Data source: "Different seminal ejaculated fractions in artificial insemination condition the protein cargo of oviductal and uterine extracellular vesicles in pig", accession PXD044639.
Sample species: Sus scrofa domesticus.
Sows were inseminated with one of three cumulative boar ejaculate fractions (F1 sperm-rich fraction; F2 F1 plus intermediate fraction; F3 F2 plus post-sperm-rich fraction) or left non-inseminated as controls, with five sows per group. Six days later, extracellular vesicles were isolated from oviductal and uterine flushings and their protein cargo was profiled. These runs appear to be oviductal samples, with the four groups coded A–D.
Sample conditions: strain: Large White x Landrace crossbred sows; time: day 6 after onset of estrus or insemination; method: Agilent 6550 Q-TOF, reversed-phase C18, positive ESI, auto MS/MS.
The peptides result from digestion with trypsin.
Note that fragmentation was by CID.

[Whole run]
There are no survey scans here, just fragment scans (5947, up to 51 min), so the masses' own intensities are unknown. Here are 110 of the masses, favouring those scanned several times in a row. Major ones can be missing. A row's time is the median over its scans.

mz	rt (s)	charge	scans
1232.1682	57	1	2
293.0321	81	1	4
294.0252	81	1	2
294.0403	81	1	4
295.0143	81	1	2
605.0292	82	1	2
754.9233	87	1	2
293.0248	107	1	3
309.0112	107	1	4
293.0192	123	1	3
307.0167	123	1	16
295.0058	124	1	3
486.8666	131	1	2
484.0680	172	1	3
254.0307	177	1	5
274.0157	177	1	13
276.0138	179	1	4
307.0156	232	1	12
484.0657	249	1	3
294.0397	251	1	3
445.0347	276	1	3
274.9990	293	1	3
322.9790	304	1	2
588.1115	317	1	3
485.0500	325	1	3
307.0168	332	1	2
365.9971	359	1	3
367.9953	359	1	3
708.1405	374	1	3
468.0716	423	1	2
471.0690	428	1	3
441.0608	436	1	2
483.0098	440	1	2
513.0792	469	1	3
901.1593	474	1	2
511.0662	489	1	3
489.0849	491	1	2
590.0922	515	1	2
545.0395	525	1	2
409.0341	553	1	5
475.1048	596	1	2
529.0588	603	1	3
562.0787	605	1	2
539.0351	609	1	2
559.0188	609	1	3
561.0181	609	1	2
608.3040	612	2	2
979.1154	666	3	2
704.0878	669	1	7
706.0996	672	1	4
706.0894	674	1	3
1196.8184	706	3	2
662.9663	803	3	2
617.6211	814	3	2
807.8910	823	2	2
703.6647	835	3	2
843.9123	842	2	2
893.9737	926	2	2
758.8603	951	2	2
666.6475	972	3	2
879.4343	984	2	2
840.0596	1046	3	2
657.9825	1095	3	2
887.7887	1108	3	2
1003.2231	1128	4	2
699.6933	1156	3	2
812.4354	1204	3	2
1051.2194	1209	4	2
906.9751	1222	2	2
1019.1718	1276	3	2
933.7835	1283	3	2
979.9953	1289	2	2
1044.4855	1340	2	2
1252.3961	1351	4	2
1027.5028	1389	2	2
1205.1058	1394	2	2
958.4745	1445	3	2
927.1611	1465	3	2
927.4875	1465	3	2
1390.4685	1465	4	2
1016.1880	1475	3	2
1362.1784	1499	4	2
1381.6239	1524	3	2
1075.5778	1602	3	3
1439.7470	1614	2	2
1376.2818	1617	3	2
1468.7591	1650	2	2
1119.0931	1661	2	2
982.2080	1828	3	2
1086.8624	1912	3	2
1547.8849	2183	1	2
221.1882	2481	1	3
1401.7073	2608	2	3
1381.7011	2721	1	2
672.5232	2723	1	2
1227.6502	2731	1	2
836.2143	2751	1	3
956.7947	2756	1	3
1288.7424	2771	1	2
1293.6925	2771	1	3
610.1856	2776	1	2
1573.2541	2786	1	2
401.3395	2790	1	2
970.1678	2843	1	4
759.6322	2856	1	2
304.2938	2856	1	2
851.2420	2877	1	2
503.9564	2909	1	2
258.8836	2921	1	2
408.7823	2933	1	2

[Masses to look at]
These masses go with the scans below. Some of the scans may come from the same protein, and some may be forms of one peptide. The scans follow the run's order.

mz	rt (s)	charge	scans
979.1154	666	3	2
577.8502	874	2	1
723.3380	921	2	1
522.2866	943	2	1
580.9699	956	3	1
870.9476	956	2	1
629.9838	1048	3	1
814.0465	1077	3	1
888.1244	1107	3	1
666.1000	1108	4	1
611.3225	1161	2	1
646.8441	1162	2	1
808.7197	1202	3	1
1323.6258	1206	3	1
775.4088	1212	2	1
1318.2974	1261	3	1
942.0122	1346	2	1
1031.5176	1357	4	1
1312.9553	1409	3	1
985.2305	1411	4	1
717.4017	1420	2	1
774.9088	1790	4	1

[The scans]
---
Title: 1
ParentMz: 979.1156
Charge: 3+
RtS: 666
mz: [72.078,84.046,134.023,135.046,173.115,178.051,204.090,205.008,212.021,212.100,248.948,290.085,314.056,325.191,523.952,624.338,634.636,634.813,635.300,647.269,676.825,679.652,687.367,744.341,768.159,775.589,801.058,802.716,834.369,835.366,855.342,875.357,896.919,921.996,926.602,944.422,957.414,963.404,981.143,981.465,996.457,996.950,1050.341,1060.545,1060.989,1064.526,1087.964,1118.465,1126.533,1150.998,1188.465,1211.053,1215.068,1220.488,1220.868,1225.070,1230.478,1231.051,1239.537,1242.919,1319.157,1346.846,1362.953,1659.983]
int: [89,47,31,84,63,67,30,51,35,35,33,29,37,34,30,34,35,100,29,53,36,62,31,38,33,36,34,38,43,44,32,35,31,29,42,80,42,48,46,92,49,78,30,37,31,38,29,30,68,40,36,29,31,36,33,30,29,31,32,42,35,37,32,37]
Putative IDs:
* VAGESQKPAEEPEGEEPNLEAGPEAADGK 0.60
* anything else 0.40
From: CHD9 neighbor (CHD9NB, A0A8W4FNA7), if the peptide is right
Peak assignments: 634.813 y13(2+), 676.825 b13(2+), 744.341 y8, 834.369 b16(2+), 944.422 y10, 996.457 b19(2+), 996.950 b19(2+) isotope, 1060.989 b20(2+), 1126.533 b11

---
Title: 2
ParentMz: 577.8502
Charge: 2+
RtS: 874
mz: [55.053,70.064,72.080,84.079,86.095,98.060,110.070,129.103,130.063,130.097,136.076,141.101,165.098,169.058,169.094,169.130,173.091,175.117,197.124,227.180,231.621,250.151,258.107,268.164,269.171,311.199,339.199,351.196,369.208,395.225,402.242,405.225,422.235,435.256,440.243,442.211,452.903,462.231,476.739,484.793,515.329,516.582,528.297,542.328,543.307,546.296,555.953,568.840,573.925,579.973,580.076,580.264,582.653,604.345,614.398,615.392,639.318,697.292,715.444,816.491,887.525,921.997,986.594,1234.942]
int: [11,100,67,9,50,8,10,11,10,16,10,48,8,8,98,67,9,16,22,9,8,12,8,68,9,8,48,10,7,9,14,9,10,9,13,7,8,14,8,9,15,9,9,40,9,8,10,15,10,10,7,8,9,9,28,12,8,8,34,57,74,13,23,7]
Putative IDs:
* APVATTVINIR 0.99
From: Uncharacterized protein (A0A8D1PCL8)
Peak assignments: 70.064 Imm-P, 72.080 Imm-V, 86.095 Imm-L/I, 141.101 a2, 169.094 b2, 173.091 internal-AT, 175.117 y1, 250.151 b3-18, 268.164 b3, 339.199 b4, 369.208 internal-PVAT, 402.242 y3, 422.235 b5-18, 435.256 y8-18(2+), 440.243 b5, 484.793 y9-18(2+), 515.329 y4, 542.328 y10(2+), 568.840 p-18(2+), 614.398 y5, 715.444 y6, 816.491 y7, 887.525 y8, 986.594 y9

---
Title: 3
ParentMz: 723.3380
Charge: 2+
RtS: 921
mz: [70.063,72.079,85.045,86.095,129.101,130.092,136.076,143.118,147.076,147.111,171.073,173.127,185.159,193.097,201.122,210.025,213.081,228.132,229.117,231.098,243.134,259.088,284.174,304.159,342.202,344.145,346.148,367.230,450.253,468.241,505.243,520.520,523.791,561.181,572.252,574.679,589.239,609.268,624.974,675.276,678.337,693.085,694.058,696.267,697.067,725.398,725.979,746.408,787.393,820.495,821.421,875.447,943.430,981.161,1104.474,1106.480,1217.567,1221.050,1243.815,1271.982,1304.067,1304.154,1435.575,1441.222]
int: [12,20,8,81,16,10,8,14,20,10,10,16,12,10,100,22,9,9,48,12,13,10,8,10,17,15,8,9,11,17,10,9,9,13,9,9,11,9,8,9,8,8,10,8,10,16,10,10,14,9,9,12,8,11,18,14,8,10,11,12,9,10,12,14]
Putative IDs:
* DILDDSGYVSAYK 0.99
From: Tubulin polymerization-promoting protein family member 3 (TPPP3, A0A8D0TL84)
Peak assignments: 72.079 Imm-V, 86.095 Imm-L/I, 129.101 y1-18, 136.076 Imm-Y, 147.111 y1, 201.122 a2, 229.117 b2, 342.202 b3, 344.145 internal-LDD, 468.241 y4, 572.252 b5, 787.393 y7, 1104.474 y10, 1217.567 y11

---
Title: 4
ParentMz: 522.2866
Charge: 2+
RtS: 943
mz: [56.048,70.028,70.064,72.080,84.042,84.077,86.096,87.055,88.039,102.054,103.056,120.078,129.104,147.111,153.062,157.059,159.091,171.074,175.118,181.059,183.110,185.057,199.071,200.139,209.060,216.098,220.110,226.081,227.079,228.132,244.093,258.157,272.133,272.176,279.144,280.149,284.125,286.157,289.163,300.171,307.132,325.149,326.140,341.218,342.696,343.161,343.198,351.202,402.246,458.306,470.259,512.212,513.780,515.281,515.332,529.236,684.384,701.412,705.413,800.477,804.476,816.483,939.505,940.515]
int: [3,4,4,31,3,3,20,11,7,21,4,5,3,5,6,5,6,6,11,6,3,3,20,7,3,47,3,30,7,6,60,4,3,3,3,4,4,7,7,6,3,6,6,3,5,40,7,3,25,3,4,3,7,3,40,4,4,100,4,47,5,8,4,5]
Putative IDs:
* NEVWLLNR 0.99
From: Aminopeptidase N (ANPEP, P15145)
Peak assignments: 72.080 Imm-V, 86.096 Imm-L/I, 87.055 a1, 102.054 Imm-E, 103.056 Imm-E isotope, 159.091 Imm-W, 175.118 y1, 216.098 a2, 226.081 b2-18, 244.093 b2, 272.133 y2-17, 272.176 internal-WL-28, 286.157 internal-VW, 289.163 y2, 300.171 internal-WL, 325.149 b3-18, 326.140 b3-17, 341.218 internal-LLN, 342.696 y5-17(2+), 343.161 b3, 351.202 y5(2+), 402.246 y3, 512.212 b4-17, 513.780 p-17(2+), 515.332 y4, 529.236 b4, 684.384 y5-17, 701.412 y5, 800.477 y6

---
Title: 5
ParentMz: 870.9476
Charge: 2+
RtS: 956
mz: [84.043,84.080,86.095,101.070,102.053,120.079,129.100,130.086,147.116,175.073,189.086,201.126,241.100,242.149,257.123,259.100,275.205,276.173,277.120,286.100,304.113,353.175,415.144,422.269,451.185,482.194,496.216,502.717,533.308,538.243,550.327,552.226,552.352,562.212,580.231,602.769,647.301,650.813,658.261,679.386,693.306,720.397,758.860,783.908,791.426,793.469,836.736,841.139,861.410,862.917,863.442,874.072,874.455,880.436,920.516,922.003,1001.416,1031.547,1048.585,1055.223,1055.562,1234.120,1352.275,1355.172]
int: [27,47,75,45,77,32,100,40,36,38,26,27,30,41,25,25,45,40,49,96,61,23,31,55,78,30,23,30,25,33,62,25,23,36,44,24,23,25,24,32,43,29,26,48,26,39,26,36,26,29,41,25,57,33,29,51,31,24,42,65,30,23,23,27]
Putative IDs:
* SSEFELQQLEQFKK 0.99
From: Aminopeptidase N (ANPEP, P15145)
Peak assignments: 84.043 Imm-E-18, 84.080 Imm-K-17, 86.095 Imm-L/I, 101.070 Imm-Q, 120.079 Imm-F, 130.086 y1-17, 175.073 b2, 275.205 y2, 286.100 b3-18, 304.113 b3, 422.269 y3, 451.185 b4, 533.308 y4-17, 550.327 y4, 552.226 a5, 562.212 b5-18, 580.231 b5, 679.386 y5, 693.306 b6, 783.908 y12(2+), 920.516 y7, 1031.547 y8-17, 1048.585 y8

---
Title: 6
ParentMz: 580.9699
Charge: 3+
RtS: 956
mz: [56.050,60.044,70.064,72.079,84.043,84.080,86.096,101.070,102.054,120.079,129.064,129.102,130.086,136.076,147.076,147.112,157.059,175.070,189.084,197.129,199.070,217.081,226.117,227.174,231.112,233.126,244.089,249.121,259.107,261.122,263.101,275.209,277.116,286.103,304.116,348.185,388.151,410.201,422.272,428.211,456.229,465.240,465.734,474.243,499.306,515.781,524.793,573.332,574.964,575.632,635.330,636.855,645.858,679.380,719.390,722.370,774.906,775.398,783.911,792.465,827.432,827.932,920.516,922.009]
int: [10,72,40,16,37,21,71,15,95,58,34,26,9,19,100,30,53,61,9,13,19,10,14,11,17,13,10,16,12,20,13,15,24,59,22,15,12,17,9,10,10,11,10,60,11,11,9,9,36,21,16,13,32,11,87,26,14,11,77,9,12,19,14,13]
The same neutral mass as scan 5, in a different charge state and at about the same time. Shared peaks include that scan's b2, b3, y2, y3, y5, y7 and y12(2+).
Putative IDs:
* SSEFELQQLEQFKK 0.99
From: Aminopeptidase N (ANPEP, P15145)
Peak assignments: 60.044 a1, 84.043 Imm-E-18, 84.080 Imm-K-17, 86.096 Imm-L/I, 101.070 Imm-Q, 102.054 Imm-E, 120.079 Imm-F, 129.102 y1-18, 130.086 y1-17, 147.076 a2, 147.112 y1, 157.059 b2-18, 175.070 b2, 199.070 internal-SE-18, 217.081 internal-SE, 249.121 internal-EF-28, 259.107 internal-EF-18, 275.209 y2, 277.116 internal-EF, 286.103 b3-18, 304.116 b3, 422.272 y3, 515.781 y8-18(2+), 524.793 y8(2+), 574.964 p-18(3+), 636.855 y10-18(2+), 645.858 y10(2+), 679.380 y5, 719.390 y11(2+), 774.906 y12-18(2+), 775.398 y12-17(2+), 783.911 y12(2+), 792.465 y6, 827.432 y13(2+), 827.932 y13(2+) isotope, 920.516 y7

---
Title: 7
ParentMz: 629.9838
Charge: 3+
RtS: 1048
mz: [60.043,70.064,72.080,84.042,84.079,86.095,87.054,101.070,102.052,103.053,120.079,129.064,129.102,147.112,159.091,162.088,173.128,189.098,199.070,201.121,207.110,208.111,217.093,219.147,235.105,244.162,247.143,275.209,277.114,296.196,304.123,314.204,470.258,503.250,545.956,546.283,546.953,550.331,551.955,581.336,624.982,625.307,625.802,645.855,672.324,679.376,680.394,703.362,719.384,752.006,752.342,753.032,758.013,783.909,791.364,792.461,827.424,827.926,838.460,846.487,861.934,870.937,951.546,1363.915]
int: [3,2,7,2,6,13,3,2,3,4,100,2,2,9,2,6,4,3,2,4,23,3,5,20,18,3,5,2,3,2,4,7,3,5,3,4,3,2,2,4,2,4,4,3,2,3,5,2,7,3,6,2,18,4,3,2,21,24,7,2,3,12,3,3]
Relative to scan 6, the neutral mass is about 147.04 Da heavier. Recurring here: scan 6's y1, y2, y5, y6, y10(2+), y11(2+), y12(2+) and y13(2+).
Putative IDs:
* FSSEFELQQLEQFKK 0.99
From: Aminopeptidase N (ANPEP, P15145)
Peak assignments: 60.043 Imm-S, 86.095 Imm-L/I, 101.070 Imm-Q, 120.079 Imm-F, 129.102 y1-18, 147.112 y1, 207.110 a2, 208.111 a2 isotope, 217.093 b2-18, 235.105 b2, 275.209 y2, 304.123 b3-18, 550.331 y4, 551.955 y13(3+), 581.336 y9(2+), 645.855 y10(2+), 679.376 y5, 719.384 y11(2+), 783.909 y12(2+), 792.461 y6, 827.424 y13(2+), 827.926 y13(2+) isotope, 861.934 y14-18(2+), 870.937 y14(2+)

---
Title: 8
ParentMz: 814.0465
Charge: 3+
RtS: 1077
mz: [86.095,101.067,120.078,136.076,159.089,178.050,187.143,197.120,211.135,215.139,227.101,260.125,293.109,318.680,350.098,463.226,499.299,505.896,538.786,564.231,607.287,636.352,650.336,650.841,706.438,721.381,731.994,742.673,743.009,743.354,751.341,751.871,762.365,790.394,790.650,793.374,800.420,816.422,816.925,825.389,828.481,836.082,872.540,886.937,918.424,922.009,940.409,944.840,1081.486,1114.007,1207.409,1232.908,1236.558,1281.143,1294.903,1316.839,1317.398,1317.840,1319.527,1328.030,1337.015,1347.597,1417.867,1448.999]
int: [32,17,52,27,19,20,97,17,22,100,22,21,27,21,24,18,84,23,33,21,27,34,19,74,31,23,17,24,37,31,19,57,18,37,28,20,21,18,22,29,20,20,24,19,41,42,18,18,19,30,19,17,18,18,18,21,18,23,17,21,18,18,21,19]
Putative IDs:
* TLFDQWM[+15.9949]SDPENNPIHPNLR 0.90
From: Aminopeptidase N (ANPEP, P15145)
Peak assignments: 86.095 Imm-L/I, 120.078 Imm-F, 187.143 a2, 215.139 b2, 318.680 y5(2+), 499.299 y4, 636.352 y5, 650.841 y11(2+), 742.673 y18(3+), 743.009 y18(3+) isotope, 743.354 y13-17(2+), 751.871 y13(2+), 825.389 y14(2+), 918.424 y15(2+)

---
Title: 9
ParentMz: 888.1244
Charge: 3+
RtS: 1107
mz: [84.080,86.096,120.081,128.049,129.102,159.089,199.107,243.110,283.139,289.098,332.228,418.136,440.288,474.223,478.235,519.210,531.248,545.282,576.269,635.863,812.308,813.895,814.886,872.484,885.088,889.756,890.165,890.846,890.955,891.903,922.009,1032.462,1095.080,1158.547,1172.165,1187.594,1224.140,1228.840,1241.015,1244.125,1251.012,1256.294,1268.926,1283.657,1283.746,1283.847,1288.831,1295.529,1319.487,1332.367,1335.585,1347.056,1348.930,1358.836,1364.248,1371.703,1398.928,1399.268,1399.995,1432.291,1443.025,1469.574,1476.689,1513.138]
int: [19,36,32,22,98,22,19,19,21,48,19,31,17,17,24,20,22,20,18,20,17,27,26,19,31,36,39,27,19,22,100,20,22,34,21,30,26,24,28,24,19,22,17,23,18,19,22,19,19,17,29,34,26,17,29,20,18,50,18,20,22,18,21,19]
Putative IDs: unassigned

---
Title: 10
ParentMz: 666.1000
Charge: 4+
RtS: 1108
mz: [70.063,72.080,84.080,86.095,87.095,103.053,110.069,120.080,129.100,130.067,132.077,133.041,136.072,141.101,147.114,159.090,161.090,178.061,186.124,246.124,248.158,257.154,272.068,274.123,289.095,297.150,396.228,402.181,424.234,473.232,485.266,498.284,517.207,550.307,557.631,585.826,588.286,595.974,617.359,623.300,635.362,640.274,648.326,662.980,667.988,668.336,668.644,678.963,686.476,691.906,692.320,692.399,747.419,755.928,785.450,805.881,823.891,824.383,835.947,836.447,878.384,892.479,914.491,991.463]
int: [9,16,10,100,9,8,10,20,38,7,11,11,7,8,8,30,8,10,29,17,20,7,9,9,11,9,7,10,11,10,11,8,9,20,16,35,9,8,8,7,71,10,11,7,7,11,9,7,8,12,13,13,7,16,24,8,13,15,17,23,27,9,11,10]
Putative IDs:
* SKEEAFDAIC[+57.0215]QLVAGKEPANVGVTK 0.99
From: Tubulin polymerization-promoting protein family member 3 (TPPP3, A0A8D0TL84)
Peak assignments: 70.063 Imm-P, 72.080 Imm-V, 84.080 Imm-K-17, 86.095 Imm-L/I, 120.080 Imm-F, 129.100 y1-18, 133.041 Imm-C(cam), 147.114 y1, 186.124 internal-GK, 246.124 internal-IC[+57.0215]-28, 248.158 y2, 274.123 internal-IC[+57.0215], 289.095 internal-C[+57.0215]Q, 402.181 internal-IC[+57.0215]Q, 550.307 y11(2+), 557.631 y16(3+), 585.826 y12(2+), 617.359 y6, 635.362 y13(2+), 640.274 b11(2+), 691.906 y14(2+), 692.320 b6, 747.419 y15-17(2+), 755.928 y15(2+), 785.450 y8, 835.947 y16(2+), 836.447 y16(2+) isotope, 878.384 b8, 892.479 y17(2+), 914.491 y9, 991.463 b9

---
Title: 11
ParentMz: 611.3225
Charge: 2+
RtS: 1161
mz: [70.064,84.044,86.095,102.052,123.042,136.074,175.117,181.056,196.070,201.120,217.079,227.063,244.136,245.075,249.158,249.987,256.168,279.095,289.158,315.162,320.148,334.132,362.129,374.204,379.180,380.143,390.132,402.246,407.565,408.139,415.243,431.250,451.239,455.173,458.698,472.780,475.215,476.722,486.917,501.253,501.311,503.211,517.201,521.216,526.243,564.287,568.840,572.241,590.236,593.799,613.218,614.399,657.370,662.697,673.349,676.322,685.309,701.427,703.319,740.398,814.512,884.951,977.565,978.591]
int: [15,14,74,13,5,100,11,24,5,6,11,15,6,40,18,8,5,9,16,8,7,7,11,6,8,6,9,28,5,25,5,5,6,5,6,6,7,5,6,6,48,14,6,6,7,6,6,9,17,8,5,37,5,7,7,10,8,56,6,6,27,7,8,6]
Putative IDs:
* EDYLSLVLNR 0.99
From: Albumin (ALB, P08835)
Peak assignments: 84.044 Imm-E-18, 86.095 Imm-L/I, 136.074 Imm-Y, 175.117 y1, 201.120 internal-LS, 217.079 a2, 227.063 b2-18, 245.075 b2, 279.095 internal-DY, 289.158 y2, 380.143 a3, 390.132 b3-18, 402.246 y3, 408.139 b3, 501.311 y4, 503.211 b4-18, 521.216 b4, 590.236 b5-18, 614.399 y5, 701.427 y6, 703.319 b6-18, 814.512 y7, 977.565 y8

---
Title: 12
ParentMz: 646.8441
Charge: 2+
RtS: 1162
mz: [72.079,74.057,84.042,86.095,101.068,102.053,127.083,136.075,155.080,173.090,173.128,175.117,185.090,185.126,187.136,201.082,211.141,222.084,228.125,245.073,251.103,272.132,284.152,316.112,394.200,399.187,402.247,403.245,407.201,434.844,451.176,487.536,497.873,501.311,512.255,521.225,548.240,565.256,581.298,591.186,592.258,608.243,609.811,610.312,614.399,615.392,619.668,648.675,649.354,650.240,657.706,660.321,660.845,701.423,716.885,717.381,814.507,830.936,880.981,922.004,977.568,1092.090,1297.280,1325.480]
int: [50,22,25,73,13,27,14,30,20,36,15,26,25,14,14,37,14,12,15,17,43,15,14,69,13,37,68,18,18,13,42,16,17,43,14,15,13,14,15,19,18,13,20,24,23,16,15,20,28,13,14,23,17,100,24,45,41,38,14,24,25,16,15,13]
Compared with scan 11, this peptide measures about 71.04 Da heavier. Recurring here: that scan's y1, y3, y4, y5, y6, y7 and y8. Shifted by that mass: that scan's b2 to 316.112 (b3 here), b4 to 592.258 (b5 here).
Putative IDs:
* AEDYLSLVLNR 0.99
From: Albumin (ALB, P08835)
Peak assignments: 72.079 Imm-V, 86.095 Imm-L/I, 102.053 Imm-E, 136.075 Imm-Y, 173.090 a2, 175.117 y1, 201.082 b2, 272.132 y2-17, 316.112 b3, 402.247 y3, 501.311 y4, 521.225 internal-EDYL, 592.258 b5, 614.399 y5, 701.423 y6, 814.507 y7, 977.568 y8

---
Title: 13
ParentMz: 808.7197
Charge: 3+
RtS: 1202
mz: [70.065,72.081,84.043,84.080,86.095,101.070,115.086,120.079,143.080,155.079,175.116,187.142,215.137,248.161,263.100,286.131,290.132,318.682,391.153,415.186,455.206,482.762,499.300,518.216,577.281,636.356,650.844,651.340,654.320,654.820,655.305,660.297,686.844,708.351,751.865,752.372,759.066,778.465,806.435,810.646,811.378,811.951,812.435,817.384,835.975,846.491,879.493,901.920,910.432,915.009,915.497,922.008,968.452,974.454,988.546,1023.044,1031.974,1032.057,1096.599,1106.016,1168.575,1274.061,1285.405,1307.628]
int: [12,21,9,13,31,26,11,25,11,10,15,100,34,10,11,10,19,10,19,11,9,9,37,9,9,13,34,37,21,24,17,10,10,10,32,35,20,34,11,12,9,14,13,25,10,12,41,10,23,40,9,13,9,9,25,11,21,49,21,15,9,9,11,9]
Compared with scan 8, the neutral mass is about 15.98 Da lighter. The peaks in common include scan 8's b2, y4, y5, y5(2+), y11(2+) and y13(2+). Moved by the same mass, divided by the ion's charge: scan 8's y14(2+) to 817.384, y15(2+) to 910.432.
Putative IDs:
* TLFDQWMSDPENNPIHPNLR 0.99
From: Aminopeptidase N (ANPEP, P15145)
Peak assignments: 70.065 Imm-P, 84.043 Imm-E-18, 86.095 Imm-L/I, 101.070 Imm-Q, 120.079 Imm-F, 175.116 y1, 187.142 a2, 215.137 b2, 318.682 y5(2+), 499.300 y4, 636.356 y5, 650.844 y11(2+), 651.340 y11(2+) isotope, 708.351 y12(2+), 751.865 y13(2+), 752.372 y13(2+) isotope, 817.384 y14(2+), 846.491 y7, 901.920 y15-17(2+), 910.432 y15(2+), 974.454 y16(2+), 1031.974 y17(2+)

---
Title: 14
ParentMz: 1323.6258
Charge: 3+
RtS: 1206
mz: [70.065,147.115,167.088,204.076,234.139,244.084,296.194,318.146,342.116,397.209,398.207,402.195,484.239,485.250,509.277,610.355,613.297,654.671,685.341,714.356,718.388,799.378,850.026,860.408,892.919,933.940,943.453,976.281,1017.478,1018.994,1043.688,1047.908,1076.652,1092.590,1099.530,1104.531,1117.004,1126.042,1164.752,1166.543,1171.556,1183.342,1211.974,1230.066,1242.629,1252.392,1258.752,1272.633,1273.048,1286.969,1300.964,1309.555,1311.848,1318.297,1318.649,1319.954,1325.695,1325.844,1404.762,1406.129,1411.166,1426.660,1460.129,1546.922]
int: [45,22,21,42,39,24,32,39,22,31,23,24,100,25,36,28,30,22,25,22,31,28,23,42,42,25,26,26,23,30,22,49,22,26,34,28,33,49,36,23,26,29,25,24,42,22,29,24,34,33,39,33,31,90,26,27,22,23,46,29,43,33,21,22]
Putative IDs:
* VM[+15.9949]AVDALASSHPLTTPAEEVNTPAQISEM[+15.9949]FDSISYSK 0.60
* anything else 0.40
From: Aminopeptidase N (ANPEP, P15145), if the peptide is right
Peak assignments: 70.065 Imm-P, 147.115 y1, 318.146 b3, 397.209 y3, 484.239 y4, 799.378 y7, 943.453 b10-18, 1126.042 b22(2+), 1230.066 y22(2+), 1309.555 y11

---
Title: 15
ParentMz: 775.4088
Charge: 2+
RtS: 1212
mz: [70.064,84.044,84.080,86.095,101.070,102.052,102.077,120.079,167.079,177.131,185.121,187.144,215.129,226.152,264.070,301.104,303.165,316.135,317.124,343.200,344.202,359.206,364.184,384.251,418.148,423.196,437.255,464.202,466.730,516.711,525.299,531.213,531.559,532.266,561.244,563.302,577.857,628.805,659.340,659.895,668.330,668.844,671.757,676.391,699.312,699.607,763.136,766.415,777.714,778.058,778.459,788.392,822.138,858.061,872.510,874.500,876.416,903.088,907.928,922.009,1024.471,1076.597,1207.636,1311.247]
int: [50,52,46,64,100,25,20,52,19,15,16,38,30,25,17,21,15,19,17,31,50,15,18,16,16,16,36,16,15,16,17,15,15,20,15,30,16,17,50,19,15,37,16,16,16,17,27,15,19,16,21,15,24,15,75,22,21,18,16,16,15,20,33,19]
Putative IDs:
* TLQMGFPVITVDTK 0.50
* anything else 0.50
From: Aminopeptidase N (ANPEP, P15145), if the peptide is right
Peak assignments: 70.064 Imm-P, 84.044 Imm-Q-17, 84.080 Imm-K-17, 86.095 Imm-L/I, 101.070 Imm-Q, 120.079 Imm-F, 187.144 a2, 343.200 b3, 563.302 y5, 659.340 y12-18(2+), 676.391 y6, 766.415 p-18(2+), 872.510 y8, 1076.597 y10, 1207.636 y11

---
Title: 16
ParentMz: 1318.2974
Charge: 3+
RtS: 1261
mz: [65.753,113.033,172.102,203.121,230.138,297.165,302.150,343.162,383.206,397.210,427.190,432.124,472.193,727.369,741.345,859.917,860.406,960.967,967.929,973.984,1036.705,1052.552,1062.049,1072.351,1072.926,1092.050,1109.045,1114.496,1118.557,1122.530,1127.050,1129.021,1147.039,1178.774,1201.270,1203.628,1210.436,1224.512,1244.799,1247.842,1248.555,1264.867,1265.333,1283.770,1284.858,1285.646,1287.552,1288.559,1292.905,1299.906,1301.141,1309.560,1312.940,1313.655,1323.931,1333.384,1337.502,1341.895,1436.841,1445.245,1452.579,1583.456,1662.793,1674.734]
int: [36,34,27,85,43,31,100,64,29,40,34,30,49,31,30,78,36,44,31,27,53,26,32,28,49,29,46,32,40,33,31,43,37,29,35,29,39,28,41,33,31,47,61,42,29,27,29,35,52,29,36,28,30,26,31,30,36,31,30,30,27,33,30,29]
Putative IDs:
* VMAVDALASSHPLTTPAEEVNTPAQISEM[+15.9949]FDSISYSK 0.60
* anything else 0.40
From: Aminopeptidase N (ANPEP, P15145), if the peptide is right
Peak assignments: 203.121 a2, 302.150 b3, 383.206 b4-18, 397.210 y3, 859.917 y15(2+), 960.967 b19(2+), 1109.045 b22-18(2+), 1309.560 y11, 1313.655 b26-18(2+)

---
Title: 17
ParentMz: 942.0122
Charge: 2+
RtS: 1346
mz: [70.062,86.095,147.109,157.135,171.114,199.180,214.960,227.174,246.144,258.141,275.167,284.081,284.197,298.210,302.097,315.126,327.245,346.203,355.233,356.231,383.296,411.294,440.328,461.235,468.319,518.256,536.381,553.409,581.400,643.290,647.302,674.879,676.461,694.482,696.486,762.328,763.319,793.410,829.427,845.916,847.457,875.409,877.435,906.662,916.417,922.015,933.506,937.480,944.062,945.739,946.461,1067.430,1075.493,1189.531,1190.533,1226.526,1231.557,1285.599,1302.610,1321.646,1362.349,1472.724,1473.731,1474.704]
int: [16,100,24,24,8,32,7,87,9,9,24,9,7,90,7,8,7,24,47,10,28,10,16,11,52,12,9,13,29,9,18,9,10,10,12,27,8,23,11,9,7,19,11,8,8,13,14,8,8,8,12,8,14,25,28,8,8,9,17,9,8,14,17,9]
Putative IDs:
* ILAIGLINEALDEGDAQK 0.99
From: Ras GTPase-activating-like protein IQGAP1 (ZNF774, A0A8D1QUC7)
Peak assignments: 86.095 Imm-L/I, 171.114 internal-IG, 199.180 a2, 227.174 b2, 258.141 y2-17, 275.167 y2, 284.197 internal-IGL, 298.210 b3, 302.097 internal-DEG, 346.203 y3, 355.233 internal-LAIG, 411.294 b4, 461.235 y4, 468.319 b5, 518.256 y5, 553.409 a6, 581.400 b6, 643.290 y12-17(2+), 647.302 y6, 694.482 b7, 762.328 y7, 793.410 y15(2+), 875.409 y8, 933.506 p-17(2+), 946.461 y9, 1075.493 y10, 1189.531 y11, 1190.533 y11 isotope, 1285.599 y12-17, 1302.610 y12, 1472.724 y14, 1473.731 y14 isotope

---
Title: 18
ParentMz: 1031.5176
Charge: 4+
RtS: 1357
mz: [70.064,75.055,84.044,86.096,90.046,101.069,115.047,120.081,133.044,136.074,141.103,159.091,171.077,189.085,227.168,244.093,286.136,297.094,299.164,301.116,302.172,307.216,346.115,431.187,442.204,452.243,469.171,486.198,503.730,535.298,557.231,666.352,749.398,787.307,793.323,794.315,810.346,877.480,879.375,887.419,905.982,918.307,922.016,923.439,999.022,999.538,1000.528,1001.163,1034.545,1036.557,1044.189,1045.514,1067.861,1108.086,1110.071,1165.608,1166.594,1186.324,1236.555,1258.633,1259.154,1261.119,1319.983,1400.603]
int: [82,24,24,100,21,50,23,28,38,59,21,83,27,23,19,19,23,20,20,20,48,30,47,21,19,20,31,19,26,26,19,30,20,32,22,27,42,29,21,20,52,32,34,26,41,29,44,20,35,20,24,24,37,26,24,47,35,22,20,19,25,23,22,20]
Putative IDs:
* STIYC[+57.0215]NAIAQGGQDQWDFAWGQLQQAQLVNEADKLR 0.90
From: Aminopeptidase N (ANPEP, P15145)
Peak assignments: 84.044 Imm-E-18, 86.096 Imm-L/I, 101.069 Imm-Q, 120.081 Imm-F, 133.044 Imm-C(cam), 136.074 Imm-Y, 159.091 Imm-W, 171.077 b2-18, 189.085 b2, 301.116 internal-GQD, 302.172 b3, 346.115 internal-C[+57.0215]NA, 666.352 y17(3+), 793.323 b7-17, 810.346 b7, 877.480 y15(2+), 905.982 y16(2+), 923.439 b8, 999.022 y17(2+), 1001.163 y26(3+), 1034.545 y18(2+), 1108.086 y19(2+), 1165.608 y20(2+), 1236.555 b12, 1258.633 y21(2+)

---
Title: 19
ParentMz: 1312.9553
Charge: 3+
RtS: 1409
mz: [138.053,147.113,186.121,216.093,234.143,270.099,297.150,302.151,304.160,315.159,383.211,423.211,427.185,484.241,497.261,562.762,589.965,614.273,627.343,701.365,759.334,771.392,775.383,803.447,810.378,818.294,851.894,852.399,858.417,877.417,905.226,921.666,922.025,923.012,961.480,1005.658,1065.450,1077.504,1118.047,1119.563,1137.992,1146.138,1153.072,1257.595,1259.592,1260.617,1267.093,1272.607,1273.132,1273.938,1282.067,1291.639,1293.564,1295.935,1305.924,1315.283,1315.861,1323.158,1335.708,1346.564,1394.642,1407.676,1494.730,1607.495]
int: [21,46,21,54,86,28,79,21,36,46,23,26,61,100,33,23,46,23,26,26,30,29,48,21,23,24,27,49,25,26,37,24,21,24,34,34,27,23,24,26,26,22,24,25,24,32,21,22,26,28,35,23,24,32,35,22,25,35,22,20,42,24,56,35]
Putative IDs:
* VMAVDALASSHPLTTPAEEVNTPAQISEMFDSISYSK 0.90
From: Aminopeptidase N (ANPEP, P15145)
Peak assignments: 147.113 y1, 234.143 y2, 302.151 b3, 383.211 b4-18, 484.241 y4, 759.334 y13-17(2+), 771.392 b8, 851.894 y15(2+), 852.399 y15(2+) isotope, 1077.504 y9, 1118.047 b22(2+), 1257.595 b25-17(2+), 1272.607 y23(2+), 1293.564 y11

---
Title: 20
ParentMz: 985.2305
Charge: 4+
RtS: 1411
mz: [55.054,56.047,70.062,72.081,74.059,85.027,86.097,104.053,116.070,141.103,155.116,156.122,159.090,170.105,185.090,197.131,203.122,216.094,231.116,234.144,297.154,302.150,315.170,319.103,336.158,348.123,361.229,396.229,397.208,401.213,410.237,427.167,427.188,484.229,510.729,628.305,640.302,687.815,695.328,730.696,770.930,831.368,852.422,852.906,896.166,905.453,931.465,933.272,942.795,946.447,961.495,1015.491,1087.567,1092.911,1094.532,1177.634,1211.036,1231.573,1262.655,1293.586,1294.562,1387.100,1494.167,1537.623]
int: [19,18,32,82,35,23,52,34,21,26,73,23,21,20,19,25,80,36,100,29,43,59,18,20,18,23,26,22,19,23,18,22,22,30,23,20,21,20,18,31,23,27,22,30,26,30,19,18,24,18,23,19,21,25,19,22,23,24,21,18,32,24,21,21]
Putative IDs:
* VMAVDALASSHPLTTPAEEVNTPAQISEMFDSISYSK isolated at M+1 0.35
* VMAVDALASSHPLTTPAEEVN[+0.9840]TPAQISEMFDSISYSK 0.10
* VMAVDALASSHPLTTPAEEVNTPAQ[+0.9840]ISEMFDSISYSK 0.05
* anything else 0.50
From: Aminopeptidase N (ANPEP, P15145), if the peptide is right
Peak assignments under the best match: 72.081 Imm-V, 74.059 Imm-T, 86.097 Imm-L/I, 104.053 Imm-M, 203.122 a2, 231.116 b2, 234.144 y2, 297.154 internal-PAQ, 302.150 b3, 348.123 internal-SEM, 397.208 y3, 410.237 internal-PAQI, 946.447 y8

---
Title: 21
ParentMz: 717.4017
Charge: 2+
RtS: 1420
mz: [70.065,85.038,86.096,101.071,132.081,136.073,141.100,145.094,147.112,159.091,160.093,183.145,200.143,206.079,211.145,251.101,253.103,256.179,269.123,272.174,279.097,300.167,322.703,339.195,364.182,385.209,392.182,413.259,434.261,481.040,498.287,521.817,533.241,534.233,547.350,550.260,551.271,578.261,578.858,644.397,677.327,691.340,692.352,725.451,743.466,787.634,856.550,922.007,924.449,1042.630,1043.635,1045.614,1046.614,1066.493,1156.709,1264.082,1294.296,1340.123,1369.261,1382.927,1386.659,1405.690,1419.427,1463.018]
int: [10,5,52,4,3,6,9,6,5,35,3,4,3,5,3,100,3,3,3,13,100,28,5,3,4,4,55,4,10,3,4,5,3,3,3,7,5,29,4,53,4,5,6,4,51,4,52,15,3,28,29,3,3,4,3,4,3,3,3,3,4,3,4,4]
Putative IDs:
* DYLWIVPISSIK 0.99
From: Aminopeptidase N (ANPEP, P15145)
Peak assignments: 70.065 Imm-P, 86.096 Imm-L/I, 136.073 Imm-Y, 147.112 y1, 159.091 Imm-W, 160.093 Imm-W isotope, 211.145 internal-PI, 251.101 a2, 279.097 b2, 322.703 y6(2+), 364.182 a3, 385.209 internal-PISS, 392.182 b3, 434.261 y4, 521.817 y9(2+), 547.350 y5, 578.261 b4, 644.397 y6, 691.340 b5, 725.451 y7-18, 743.466 y7, 856.550 y8, 1042.630 y9, 1043.635 y9 isotope

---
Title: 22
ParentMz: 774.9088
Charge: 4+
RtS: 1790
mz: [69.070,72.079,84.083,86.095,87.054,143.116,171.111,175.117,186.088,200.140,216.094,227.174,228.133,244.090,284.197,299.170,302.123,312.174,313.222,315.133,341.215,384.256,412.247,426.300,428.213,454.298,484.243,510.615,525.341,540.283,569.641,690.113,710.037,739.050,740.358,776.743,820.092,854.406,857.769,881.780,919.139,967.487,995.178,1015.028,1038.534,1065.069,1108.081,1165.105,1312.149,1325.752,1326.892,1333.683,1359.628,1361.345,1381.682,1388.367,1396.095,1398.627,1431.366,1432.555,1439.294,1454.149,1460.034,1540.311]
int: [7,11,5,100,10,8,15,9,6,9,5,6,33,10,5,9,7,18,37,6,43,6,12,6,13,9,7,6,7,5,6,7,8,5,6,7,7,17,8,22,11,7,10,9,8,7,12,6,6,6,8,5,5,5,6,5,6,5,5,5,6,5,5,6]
Putative IDs:
* IGGILANELSVDEAALHAAVIAINEAIDHR isolated at M+1 0.50
* IGGILAN[+0.9840]ELSVDEAALHAAVIAINEAIDHR 0.35
* anything else 0.15
From: Ras GTPase-activating-like protein IQGAP1 (ZNF774, A0A8D1QUC7)
Peak assignments under the best match: 72.079 Imm-V, 86.095 Imm-L/I, 87.054 Imm-N, 143.116 a2, 171.111 b2, 175.117 y1, 186.088 internal-AN, 200.140 a3, 216.094 internal-NE-28, 227.174 internal-IL, 228.133 b3, 244.090 internal-NE, 284.197 internal-GIL, 299.170 internal-LAN, 312.174 y2, 313.222 a4, 341.215 b4, 426.300 a5, 428.213 internal-LANE, 454.298 b5, 484.243 y8(2+), 510.615 y14(3+), 525.341 b6, 540.283 y4, 710.037 y20(3+), 739.050 y21(3+), 740.358 y6, 776.743 y22(3+), 854.406 y7, 857.769 y24(3+), 919.139 y26(3+), 967.487 y8, 1015.028 y19(2+), 1038.534 y9, 1065.069 b22(2+), 1108.081 y21(2+)

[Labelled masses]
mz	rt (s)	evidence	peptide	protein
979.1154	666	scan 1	VAGESQKPAEEPEGEEPNLEAGPEAADGK (uncertain)	CHD9NB, if the peptide is right
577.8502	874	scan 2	APVATTVINIR	Uncharacterized protein (A0A8D1PCL8)
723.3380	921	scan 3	DILDDSGYVSAYK	TPPP3
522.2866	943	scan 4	NEVWLLNR	ANPEP
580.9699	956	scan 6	SSEFELQQLEQFKK	ANPEP
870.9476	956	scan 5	SSEFELQQLEQFKK	ANPEP
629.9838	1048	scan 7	FSSEFELQQLEQFKK	ANPEP
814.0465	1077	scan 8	TLFDQWM[+15.9949]SDPENNPIHPNLR	ANPEP
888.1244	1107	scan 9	not assigned	-
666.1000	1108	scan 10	SKEEAFDAIC[+57.0215]QLVAGKEPANVGVTK	TPPP3
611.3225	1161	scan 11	EDYLSLVLNR	ALB
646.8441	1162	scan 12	AEDYLSLVLNR	ALB
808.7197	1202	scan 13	TLFDQWMSDPENNPIHPNLR	ANPEP
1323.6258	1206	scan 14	VM[+15.9949]AVDALASSHPLTTPAEEVNTPAQISEM[+15.9949]FDSISYSK (uncertain)	ANPEP, if the peptide is right
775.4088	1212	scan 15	TLQMGFPVITVDTK (only a guess)	ANPEP, if the peptide is right
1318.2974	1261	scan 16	VMAVDALASSHPLTTPAEEVNTPAQISEM[+15.9949]FDSISYSK (uncertain)	ANPEP, if the peptide is right
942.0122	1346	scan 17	ILAIGLINEALDEGDAQK	ZNF774
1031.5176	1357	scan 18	STIYC[+57.0215]NAIAQGGQDQWDFAWGQLQQAQLVNEADKLR	ANPEP
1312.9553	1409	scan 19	VMAVDALASSHPLTTPAEEVNTPAQISEMFDSISYSK	ANPEP
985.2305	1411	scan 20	VMAVDALASSHPLTTPAEEVNTPAQISEMFDSISYSK isolated at M+1 (only a guess)	ANPEP, if the peptide is right
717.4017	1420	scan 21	DYLWIVPISSIK	ANPEP
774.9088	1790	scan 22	IGGILANELSVDEAALHAAVIAINEAIDHR isolated at M+1 (modification uncertain)	ZNF774

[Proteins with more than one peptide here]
- Scans 3 and 10: 2 peptides of Tubulin polymerization-promoting protein family member 3 (TPPP3, A0A8D0TL84). These scans cover residues 113-137 and 175-187 of its 198 residues.
- Scans 4, 5, 6, 7, 8, 13, 18, 19 and 21: 7 peptides of Aminopeptidase N (ANPEP, P15145). These scans cover residues 438-474, 577-588, 771-826, 833-840 and 906-920 of its 963 residues. Scans 14, 15, 16 and 20 may belong here too.
- Scans 11 and 12: 2 peptides of Albumin (ALB, P08835). These scans cover residues 472-482 of its 607 residues.
- Scans 17 and 22: 2 peptides of Ras GTPase-activating-like protein IQGAP1 (ZNF774, A0A8D1QUC7). These scans cover residues 254-283 and 591-608 of its 1709 residues.